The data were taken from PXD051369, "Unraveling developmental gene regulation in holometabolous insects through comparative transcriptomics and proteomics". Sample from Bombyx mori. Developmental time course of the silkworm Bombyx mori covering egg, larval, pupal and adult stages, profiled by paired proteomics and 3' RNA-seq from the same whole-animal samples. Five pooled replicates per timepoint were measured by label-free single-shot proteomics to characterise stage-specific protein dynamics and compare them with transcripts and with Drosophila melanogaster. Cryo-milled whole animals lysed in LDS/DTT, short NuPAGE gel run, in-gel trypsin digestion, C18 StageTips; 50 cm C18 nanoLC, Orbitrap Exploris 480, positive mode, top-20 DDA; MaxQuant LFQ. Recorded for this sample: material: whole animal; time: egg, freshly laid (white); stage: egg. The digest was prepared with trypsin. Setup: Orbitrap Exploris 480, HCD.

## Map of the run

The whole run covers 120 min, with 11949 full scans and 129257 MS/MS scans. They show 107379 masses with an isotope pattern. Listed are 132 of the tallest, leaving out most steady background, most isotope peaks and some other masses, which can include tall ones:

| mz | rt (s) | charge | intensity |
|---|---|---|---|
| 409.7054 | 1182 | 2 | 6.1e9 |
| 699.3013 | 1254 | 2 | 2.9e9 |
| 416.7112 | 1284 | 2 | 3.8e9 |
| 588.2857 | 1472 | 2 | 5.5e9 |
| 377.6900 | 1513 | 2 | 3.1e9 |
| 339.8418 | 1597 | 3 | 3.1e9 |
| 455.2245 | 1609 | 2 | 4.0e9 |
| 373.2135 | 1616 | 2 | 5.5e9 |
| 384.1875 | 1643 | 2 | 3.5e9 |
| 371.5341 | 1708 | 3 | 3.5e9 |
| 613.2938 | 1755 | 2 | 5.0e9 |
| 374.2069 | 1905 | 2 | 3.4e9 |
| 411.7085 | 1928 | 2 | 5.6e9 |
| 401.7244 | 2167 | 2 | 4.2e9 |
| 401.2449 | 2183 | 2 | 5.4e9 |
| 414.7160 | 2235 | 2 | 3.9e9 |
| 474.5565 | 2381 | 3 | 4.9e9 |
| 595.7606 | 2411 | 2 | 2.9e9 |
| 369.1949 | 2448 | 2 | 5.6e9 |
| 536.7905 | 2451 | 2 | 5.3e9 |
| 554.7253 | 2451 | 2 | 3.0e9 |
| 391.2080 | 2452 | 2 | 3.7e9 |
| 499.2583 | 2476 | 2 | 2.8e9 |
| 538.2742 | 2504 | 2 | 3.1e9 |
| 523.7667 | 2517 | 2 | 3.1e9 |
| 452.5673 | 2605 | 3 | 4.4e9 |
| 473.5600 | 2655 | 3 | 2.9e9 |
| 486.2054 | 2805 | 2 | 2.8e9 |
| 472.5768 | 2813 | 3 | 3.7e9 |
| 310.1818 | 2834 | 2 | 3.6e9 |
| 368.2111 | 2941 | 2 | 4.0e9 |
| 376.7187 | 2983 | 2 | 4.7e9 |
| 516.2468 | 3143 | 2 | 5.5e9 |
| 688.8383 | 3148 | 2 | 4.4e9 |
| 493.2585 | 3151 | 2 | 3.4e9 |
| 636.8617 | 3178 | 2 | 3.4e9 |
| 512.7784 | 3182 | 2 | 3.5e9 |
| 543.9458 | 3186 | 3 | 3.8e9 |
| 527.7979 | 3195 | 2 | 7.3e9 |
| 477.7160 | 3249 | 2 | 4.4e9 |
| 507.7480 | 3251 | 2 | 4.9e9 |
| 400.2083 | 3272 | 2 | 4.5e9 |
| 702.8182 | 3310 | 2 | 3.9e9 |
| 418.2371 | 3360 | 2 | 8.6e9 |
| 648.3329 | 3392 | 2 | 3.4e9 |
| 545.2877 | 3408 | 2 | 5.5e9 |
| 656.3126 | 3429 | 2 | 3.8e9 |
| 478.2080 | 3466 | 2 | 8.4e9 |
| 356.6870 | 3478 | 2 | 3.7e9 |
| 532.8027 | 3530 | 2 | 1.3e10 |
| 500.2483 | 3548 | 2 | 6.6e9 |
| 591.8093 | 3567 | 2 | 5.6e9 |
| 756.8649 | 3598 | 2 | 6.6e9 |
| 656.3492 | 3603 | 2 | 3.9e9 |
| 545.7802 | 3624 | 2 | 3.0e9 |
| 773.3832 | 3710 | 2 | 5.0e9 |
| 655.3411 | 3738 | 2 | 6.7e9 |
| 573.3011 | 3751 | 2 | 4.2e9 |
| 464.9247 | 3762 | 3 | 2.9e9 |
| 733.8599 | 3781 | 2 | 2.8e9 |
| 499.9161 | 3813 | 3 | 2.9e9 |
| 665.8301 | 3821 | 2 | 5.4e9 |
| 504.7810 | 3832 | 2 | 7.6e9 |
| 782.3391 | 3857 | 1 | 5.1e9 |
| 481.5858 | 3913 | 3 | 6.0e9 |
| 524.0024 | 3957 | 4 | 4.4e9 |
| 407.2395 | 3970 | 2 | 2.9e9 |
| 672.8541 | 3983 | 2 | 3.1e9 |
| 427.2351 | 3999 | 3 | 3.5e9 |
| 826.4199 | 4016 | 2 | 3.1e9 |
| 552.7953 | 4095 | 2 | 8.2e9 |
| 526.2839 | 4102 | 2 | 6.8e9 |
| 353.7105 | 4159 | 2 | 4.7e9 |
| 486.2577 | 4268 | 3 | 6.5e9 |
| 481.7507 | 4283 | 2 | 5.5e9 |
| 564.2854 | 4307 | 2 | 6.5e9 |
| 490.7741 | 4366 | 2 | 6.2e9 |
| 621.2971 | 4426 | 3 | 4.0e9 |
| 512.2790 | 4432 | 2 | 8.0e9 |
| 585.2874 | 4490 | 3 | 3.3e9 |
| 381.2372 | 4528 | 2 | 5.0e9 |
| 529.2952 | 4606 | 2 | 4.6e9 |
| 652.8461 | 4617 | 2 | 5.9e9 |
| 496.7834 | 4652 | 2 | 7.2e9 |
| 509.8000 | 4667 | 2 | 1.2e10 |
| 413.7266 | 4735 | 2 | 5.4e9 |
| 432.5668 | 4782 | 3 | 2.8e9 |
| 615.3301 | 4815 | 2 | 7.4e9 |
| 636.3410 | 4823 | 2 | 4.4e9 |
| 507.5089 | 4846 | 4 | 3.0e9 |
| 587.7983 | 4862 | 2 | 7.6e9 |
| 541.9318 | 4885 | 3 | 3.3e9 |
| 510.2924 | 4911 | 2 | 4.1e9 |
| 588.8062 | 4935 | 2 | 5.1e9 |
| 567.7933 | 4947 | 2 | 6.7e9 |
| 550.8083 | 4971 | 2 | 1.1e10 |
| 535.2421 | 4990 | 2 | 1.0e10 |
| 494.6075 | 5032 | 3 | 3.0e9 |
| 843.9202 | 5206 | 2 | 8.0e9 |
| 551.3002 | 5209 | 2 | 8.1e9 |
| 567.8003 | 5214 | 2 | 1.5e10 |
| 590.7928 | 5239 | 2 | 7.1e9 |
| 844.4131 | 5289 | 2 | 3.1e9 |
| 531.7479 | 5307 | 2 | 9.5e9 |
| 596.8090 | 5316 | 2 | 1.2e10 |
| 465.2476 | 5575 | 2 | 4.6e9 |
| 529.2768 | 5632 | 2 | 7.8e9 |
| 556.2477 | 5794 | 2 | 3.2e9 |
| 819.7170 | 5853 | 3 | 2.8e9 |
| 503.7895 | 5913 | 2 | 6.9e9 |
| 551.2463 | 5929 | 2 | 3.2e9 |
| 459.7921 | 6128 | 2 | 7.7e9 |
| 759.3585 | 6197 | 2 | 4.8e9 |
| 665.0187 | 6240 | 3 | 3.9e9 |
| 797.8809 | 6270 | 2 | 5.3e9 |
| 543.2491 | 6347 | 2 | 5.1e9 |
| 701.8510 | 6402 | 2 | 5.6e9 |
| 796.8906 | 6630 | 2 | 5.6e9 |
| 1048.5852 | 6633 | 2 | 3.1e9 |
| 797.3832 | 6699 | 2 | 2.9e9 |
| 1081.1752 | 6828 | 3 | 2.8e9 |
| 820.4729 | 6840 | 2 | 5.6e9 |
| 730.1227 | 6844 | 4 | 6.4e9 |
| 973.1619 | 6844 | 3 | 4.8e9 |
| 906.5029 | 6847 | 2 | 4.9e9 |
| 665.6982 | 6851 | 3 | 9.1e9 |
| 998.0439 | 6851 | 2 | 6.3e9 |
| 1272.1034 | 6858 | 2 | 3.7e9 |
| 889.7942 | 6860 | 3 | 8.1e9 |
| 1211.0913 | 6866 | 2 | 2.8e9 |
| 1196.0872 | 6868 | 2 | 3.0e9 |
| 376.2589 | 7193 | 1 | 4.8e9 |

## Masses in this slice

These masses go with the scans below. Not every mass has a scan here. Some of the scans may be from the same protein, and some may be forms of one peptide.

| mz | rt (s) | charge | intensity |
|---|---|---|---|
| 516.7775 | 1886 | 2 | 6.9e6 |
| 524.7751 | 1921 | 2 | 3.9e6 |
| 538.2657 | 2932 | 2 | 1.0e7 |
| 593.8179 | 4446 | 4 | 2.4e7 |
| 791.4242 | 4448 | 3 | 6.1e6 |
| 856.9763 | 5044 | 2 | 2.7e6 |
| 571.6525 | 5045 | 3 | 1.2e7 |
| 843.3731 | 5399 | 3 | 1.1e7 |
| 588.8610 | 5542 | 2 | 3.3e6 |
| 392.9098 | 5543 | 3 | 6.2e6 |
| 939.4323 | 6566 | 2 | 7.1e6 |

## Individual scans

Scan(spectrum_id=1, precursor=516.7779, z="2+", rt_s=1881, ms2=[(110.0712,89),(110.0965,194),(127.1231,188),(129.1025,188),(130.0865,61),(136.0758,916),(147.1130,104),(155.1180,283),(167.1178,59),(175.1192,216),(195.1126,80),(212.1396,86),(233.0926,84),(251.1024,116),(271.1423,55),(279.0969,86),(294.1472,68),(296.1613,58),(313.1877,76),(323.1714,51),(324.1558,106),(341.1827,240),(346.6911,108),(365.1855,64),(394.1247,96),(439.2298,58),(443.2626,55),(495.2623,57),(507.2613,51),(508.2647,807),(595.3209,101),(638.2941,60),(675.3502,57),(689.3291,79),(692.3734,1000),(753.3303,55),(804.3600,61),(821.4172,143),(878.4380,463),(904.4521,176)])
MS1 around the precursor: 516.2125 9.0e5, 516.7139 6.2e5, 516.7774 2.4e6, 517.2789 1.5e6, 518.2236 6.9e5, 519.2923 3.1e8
Annotated peaks:
ion	m/z
a1	127.1231
Y immonium	136.0758
b1	155.1180
y1	175.1192
b2-NH3	195.1126
b2	212.1396
a3	313.1877
b3-H2O	323.1714
b3-NH3	324.1558
b3	341.1827
y6²⁺	346.6911
y3	439.2298
b5	495.2623
precursor-NH3²⁺	508.2647
y5	595.3209
y6-NH3	675.3502
y6	692.3734
y7	821.4172
y8	878.4380
Top hit: [Delta:H(2)C(2)]-KGEPGVYTR [probable]
From: Serine protease nudel (692672, A0A8R2C6P3)

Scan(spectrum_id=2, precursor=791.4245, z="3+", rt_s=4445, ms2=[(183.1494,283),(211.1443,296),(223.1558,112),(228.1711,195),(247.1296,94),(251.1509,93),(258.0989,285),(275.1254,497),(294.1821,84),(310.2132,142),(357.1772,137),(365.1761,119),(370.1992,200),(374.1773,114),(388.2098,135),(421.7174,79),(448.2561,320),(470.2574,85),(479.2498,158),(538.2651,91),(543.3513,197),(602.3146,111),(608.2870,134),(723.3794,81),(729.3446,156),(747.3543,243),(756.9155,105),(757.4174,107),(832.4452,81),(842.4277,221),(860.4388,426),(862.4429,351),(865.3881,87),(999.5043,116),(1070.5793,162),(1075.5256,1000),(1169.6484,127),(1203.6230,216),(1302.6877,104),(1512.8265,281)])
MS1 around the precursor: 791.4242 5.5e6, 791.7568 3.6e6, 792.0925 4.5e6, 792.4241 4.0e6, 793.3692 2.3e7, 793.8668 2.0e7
Annotated peaks:
ion	m/z
int. LP-CO	183.1494
int. LP	211.1443
int. HI-CO	223.1558
int. VK	228.1711
a2	247.1296
int. HI	251.1509
b2	275.1254
y2	294.1821
int. PIV	310.2132
b7-H2O²⁺	365.1761
b3-H2O	370.1992
b7²⁺	374.1773
b3	388.2098
b8-H2O²⁺	421.7174
y4	448.2561
b9²⁺	479.2498
y9²⁺	538.2651
y10²⁺	602.3146
y5	608.2870
b7-H2O	729.3446
b7	747.3543
y13²⁺	756.9155
y13²⁺ iso1	757.4174
a8	832.4452
b8-H2O	842.4277
b8	860.4388
y7	865.3881
b10	1070.5793
y9	1075.5256
b11	1169.6484
y10	1203.6230
y11	1302.6877
y13	1512.8265
Top hit: HHIASNSLPIVKPLQEC[Carbamidomethyl]PGFK [secure]
From: Serine protease nudel (692672, A0A8R2C6P3)

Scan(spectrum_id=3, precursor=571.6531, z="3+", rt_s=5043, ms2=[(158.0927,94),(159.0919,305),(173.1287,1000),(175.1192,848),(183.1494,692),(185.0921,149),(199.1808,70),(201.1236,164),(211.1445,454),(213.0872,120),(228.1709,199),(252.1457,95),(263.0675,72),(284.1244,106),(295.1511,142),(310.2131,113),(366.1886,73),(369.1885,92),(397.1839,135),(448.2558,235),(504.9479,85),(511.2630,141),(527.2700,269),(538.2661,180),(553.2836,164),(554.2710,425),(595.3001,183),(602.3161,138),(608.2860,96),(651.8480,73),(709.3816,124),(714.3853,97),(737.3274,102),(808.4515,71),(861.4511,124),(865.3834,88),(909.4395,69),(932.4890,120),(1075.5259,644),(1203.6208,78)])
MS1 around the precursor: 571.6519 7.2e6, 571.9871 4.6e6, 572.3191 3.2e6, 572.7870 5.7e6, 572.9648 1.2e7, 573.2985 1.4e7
Compared with scan 2, this peptide measures about 659.31 Da lighter. Shared peaks include scan 2's y4, y5, y7, y9, y9²⁺, y10 and y10²⁺. Moved by the same mass: that scan's b8 to 201.1236 (b2 here).
Annotated peaks:
ion	m/z
a2	173.1287
b2	201.1236
int. PIV	310.2131
y4	448.2558
y13³⁺	504.9479
y9²⁺	538.2661
y10²⁺	602.3161
y5	608.2860
y11²⁺	651.8480
y6	737.3274
y7	865.3834
y9	1075.5259
y10	1203.6208
Top hit: SLPIVKPLQEC[Carbamidomethyl]PGFK [secure]
From: Serine protease nudel (692672, A0A8R2C6P3)

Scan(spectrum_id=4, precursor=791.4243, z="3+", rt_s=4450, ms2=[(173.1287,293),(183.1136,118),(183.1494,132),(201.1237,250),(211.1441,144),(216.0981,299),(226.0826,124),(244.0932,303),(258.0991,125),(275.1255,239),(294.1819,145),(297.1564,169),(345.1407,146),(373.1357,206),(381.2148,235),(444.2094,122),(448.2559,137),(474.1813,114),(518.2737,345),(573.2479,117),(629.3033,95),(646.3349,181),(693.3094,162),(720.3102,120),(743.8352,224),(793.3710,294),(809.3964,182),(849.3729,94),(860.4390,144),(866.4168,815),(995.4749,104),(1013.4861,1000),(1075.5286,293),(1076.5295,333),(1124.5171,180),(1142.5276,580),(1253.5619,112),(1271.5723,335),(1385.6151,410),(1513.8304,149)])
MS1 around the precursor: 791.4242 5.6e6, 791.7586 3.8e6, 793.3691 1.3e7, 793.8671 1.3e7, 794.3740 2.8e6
The same precursor as scan 2 and at about the same time. The peaks in common include scan 2's b2, b8, y2, y4 and y9.
Annotated peaks:
ion	m/z
b2	275.1255
y2	294.1819
y4	448.2559
y6-NH3	720.3102
b8	860.4390
y9	1075.5286
y9 iso1	1076.5295
Top hit: HHIASNSLPIVKPLQEC[Carbamidomethyl]PGFK [probable]
From: Serine protease nudel (692672, A0A8R2C6P3)

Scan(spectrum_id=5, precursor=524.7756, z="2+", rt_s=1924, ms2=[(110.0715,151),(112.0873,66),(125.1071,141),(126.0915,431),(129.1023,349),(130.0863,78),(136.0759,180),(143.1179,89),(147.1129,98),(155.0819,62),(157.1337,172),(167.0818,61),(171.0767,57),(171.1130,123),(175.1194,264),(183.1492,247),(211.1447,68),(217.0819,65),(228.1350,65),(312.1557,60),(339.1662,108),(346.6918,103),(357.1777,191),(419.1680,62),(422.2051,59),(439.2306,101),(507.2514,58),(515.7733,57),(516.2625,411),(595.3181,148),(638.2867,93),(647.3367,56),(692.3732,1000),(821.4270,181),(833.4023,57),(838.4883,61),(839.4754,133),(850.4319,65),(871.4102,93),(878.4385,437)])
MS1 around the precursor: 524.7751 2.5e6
Relative to scan 1, this peptide measures about 16.00 Da heavier. The peaks in common include scan 1's y1, y3, y5, y6, y6²⁺ and y8. Moved by the same mass: that scan's b1 to 171.1130, b2 to 228.1350, b3 to 357.1777.
Annotated peaks:
ion	m/z
R-NH3 immonium	112.0873
Y immonium	136.0759
a1	143.1179
int. PG	155.0819
b1	171.1130
y1	175.1194
b2	228.1350
b3-H2O	339.1662
y6²⁺	346.6918
b3	357.1777
y3-NH3	422.2051
y3	439.2306
precursor-H2O²⁺	515.7733
precursor-NH3²⁺	516.2625
y5	595.3181
y6	692.3732
y8	878.4385
Top hit: [Acetyl]-KGEPGVYTR [probable]
From: Serine protease nudel (692672, A0A8R2C6P3)

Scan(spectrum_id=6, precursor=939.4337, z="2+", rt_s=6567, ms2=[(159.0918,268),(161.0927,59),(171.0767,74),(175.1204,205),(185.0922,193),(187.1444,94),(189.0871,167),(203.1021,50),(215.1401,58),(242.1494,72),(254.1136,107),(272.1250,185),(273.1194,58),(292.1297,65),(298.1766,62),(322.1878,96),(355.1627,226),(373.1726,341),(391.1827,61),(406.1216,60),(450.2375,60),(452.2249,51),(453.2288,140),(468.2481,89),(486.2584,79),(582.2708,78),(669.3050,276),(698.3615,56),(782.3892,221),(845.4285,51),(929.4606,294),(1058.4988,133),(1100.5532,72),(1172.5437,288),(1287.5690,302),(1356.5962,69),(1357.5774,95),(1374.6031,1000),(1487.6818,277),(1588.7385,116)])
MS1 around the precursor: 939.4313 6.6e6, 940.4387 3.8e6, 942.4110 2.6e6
Annotated peaks:
ion	m/z
a2	161.0927
b2-H2O	171.0767
y1	175.1204
int. TT-H2O	185.0922
int. TL-CO	187.1444
b2	189.0871
int. TT	203.1021
int. TL	215.1401
b3-H2O	272.1250
y2	322.1878
b4-H2O	373.1726
b4	391.1827
y3	453.2288
b5-H2O	486.2584
y4	582.2708
y5	669.3050
y6	782.3892
y7	929.4606
y8	1058.4988
y9	1172.5437
y10	1287.5690
y11-H2O	1356.5962
y11-NH3	1357.5774
y11	1374.6031
y12	1487.6818
y13	1588.7385
Top hit: STTTLSDNEFLSEMFR [secure]
From: Serine protease nudel (692672, A0A8R2C6P3)

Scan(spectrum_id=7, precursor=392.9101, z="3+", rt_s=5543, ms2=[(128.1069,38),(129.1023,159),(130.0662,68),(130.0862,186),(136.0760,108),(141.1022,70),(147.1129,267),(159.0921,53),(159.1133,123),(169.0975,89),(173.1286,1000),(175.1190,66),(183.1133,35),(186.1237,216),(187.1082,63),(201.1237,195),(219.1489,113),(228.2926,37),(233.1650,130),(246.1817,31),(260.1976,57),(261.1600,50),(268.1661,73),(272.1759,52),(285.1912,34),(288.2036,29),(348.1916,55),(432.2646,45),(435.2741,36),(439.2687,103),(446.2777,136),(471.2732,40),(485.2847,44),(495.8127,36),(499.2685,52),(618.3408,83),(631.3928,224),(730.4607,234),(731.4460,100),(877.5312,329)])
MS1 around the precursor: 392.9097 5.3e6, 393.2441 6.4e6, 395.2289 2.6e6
Annotated peaks:
ion	m/z
y1-H2O	129.1023
y1-NH3	130.0862
y1	147.1129
W immonium	159.0921
a2	159.1133
b2-H2O	169.0975
int. SL-CO	173.1286
int. SL-H2O	183.1133
b2	187.1082
int. SL	201.1237
int. LF-CO	233.1650
y2	260.1976
int. LF	261.1600
int. VK[Carbamidomethyl]	285.1912
int. SLF	348.1916
int. FVK[Carbamidomethyl]	432.2646
y6²⁺	439.2687
y3	446.2777
int. VK[Carbamidomethyl]W	471.2732
int. K[Carbamidomethyl]WI	485.2847
y7²⁺	495.8127
int. FVK[Carbamidomethyl]W	618.3408
y4	631.3928
y5	730.4607
b6	731.4460
y6	877.5312
Top hit: VSLFVK[Carbamidomethyl]WIK [probable]
From: Serine protease nudel (692672, A0A8R2C6P3)

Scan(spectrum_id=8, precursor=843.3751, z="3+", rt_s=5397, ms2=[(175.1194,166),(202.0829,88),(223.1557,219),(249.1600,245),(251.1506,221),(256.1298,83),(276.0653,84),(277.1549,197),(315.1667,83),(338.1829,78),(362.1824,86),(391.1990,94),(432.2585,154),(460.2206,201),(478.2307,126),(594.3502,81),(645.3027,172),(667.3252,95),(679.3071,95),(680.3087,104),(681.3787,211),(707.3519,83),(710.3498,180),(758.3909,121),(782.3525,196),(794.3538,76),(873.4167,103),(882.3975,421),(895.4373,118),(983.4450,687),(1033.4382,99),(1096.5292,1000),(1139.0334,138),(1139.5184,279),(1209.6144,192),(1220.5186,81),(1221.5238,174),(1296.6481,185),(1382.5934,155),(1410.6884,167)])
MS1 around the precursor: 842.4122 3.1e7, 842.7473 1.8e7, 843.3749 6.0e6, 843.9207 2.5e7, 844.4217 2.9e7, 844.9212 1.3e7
Annotated peaks:
ion	m/z
b5	645.3027
y5	667.3252
b6	758.3909
y6	782.3525
b7	873.4167
y7	895.4373
b8	1033.4382
y12	1382.5934
Top hit: KC[Carbamidomethyl]DQIIDC[Carbamidomethyl]LGGEDEIDC[Carbamidomethyl]NFVK [probable]
From: Serine protease nudel (692672, A0A8R2C6P3)
Another precursor seems to contribute: LYNSILTGDYDSAVR [z=2] - y1 175.1194, b2 277.1549, b3 391.1990, y4 432.2585, b4 478.2307, y6 710.3498, y8 882.3975, y9 983.4450, y10 1096.5292, y11 1209.6144, y12 1296.6481, y13 1410.6884

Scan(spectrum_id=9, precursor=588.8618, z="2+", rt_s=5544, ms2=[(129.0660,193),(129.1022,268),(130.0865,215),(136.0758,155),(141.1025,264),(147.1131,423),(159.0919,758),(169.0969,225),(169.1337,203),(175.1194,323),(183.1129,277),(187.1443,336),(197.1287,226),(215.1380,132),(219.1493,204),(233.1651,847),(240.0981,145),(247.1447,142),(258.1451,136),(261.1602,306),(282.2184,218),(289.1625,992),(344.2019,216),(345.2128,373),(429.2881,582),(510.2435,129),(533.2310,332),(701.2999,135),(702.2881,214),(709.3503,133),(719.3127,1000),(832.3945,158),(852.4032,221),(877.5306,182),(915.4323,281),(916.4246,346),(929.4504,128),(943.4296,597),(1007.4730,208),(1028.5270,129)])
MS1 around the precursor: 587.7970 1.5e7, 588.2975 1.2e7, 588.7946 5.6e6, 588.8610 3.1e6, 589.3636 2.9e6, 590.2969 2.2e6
Annotated peaks:
ion	m/z
y1-H2O	129.1022
y1-NH3	130.0865
y1	147.1131
W immonium	159.0919
b2-H2O	169.0969
y6	877.5306
Top hit: VSLFVK[Carbamidomethyl]WIK [outside chance]
From: Serine protease nudel (692672, A0A8R2C6P3), if the peptide is right

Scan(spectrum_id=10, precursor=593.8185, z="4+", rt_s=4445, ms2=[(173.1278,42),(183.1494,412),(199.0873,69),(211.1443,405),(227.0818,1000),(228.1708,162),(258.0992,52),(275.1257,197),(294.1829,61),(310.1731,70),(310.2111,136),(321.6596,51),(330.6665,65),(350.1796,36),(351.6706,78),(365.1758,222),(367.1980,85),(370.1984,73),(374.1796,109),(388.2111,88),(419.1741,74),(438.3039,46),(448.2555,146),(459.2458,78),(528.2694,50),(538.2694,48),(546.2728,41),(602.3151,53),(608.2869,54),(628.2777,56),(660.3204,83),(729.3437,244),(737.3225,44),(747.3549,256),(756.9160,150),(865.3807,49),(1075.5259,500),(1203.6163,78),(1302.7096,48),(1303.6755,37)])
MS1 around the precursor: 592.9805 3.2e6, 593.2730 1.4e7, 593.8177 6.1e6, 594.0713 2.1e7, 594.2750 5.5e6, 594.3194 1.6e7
The same neutral mass as scan 4, in a different charge state and at about the same time. Recurring here: scan 4's b2, y2, y4 and y9.
Annotated peaks:
ion	m/z
int. LP-CO	183.1494
int. LP	211.1443
int. VK	228.1708
b2	275.1257
y2	294.1829
int. PIV	310.2111
b6-H2O²⁺	321.6596
b6²⁺	330.6665
b7-H2O²⁺	365.1758
b3-H2O	370.1984
b7²⁺	374.1796
b3	388.2111
y4	448.2555
b4	459.2458
b5-H2O	528.2694
y9²⁺	538.2694
b5	546.2728
y10²⁺	602.3151
y5	608.2869
int. PLQEC[Carbamidomethyl]	628.2777
b6	660.3204
b7-H2O	729.3437
y6	737.3225
b7	747.3549
y13²⁺	756.9160
y7	865.3807
y9	1075.5259
y10	1203.6163
y11	1302.7096
Top hit: HHIASNSLPIVKPLQEC[Carbamidomethyl]PGFK [secure]
From: Serine protease nudel (692672, A0A8R2C6P3)

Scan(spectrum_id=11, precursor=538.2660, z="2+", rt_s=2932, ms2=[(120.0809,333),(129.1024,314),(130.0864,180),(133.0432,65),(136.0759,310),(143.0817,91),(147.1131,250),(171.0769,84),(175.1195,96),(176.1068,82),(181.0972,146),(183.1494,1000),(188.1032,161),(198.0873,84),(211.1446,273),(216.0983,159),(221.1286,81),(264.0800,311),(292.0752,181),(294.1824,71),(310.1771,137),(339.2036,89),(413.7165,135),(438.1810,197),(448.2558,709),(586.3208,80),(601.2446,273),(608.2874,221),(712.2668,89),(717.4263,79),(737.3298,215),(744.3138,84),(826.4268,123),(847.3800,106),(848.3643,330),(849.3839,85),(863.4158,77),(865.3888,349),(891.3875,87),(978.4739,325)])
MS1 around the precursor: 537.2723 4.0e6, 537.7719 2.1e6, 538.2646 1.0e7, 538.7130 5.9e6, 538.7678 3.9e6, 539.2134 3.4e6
Against scan 3, this peptide measures about 637.42 Da lighter. Shared peaks include scan 3's y4, y5, y6 and y7.
Annotated peaks:
ion	m/z
F immonium	120.0809
y1-H2O	129.1024
y1-NH3	130.0864
C(cam) immonium	133.0432
y1	147.1131
a2	183.1494
b2	211.1446
y2	294.1824
b3	339.2036
y4	448.2558
y5	608.2874
y6	737.3298
y7-H2O	847.3800
y7-NH3	848.3643
y7	865.3888
y8	978.4739
Top hit: PLQEC[Carbamidomethyl]PGFK [secure]
From: Serine protease nudel (692672, A0A8R2C6P3)

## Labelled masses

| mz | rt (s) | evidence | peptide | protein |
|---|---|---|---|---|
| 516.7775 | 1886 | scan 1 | [Delta:H(2)C(2)]-KGEPGVYTR | Serine protease nudel (A0A8R2C6P3) |
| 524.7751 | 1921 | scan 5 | [Acetyl]-KGEPGVYTR | Serine protease nudel (A0A8R2C6P3) |
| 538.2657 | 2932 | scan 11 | PLQEC[Carbamidomethyl]PGFK | Serine protease nudel (A0A8R2C6P3) |
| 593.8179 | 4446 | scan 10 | HHIASNSLPIVKPLQEC[Carbamidomethyl]PGFK | Serine protease nudel (A0A8R2C6P3) |
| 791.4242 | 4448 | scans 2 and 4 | HHIASNSLPIVKPLQEC[Carbamidomethyl]PGFK | Serine protease nudel (A0A8R2C6P3) |
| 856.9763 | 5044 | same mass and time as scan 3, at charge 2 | SLPIVKPLQEC[Carbamidomethyl]PGFK | Serine protease nudel (A0A8R2C6P3) |
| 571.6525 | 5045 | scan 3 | SLPIVKPLQEC[Carbamidomethyl]PGFK | Serine protease nudel (A0A8R2C6P3) |
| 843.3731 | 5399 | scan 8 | KC[Carbamidomethyl]DQIIDC[Carbamidomethyl]LGGEDEIDC[Carbamidomethyl]NFVK | Serine protease nudel (A0A8R2C6P3) |
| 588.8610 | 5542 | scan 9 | VSLFVK[Carbamidomethyl]WIK (only a guess) | Serine protease nudel (A0A8R2C6P3), if the peptide is right |
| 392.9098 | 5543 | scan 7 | VSLFVK[Carbamidomethyl]WIK | Serine protease nudel (A0A8R2C6P3) |
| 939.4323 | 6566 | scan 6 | STTTLSDNEFLSEMFR | Serine protease nudel (A0A8R2C6P3) |

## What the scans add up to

- Scans 1, 2, 3, 4, 5, 6, 7, 8, 10 and 11: 7 peptides of Serine protease nudel (692672, A0A8R2C6P3). These scans cover residues 850-888 and 902-938 of its 2014 residues. Scan 9 may belong here too.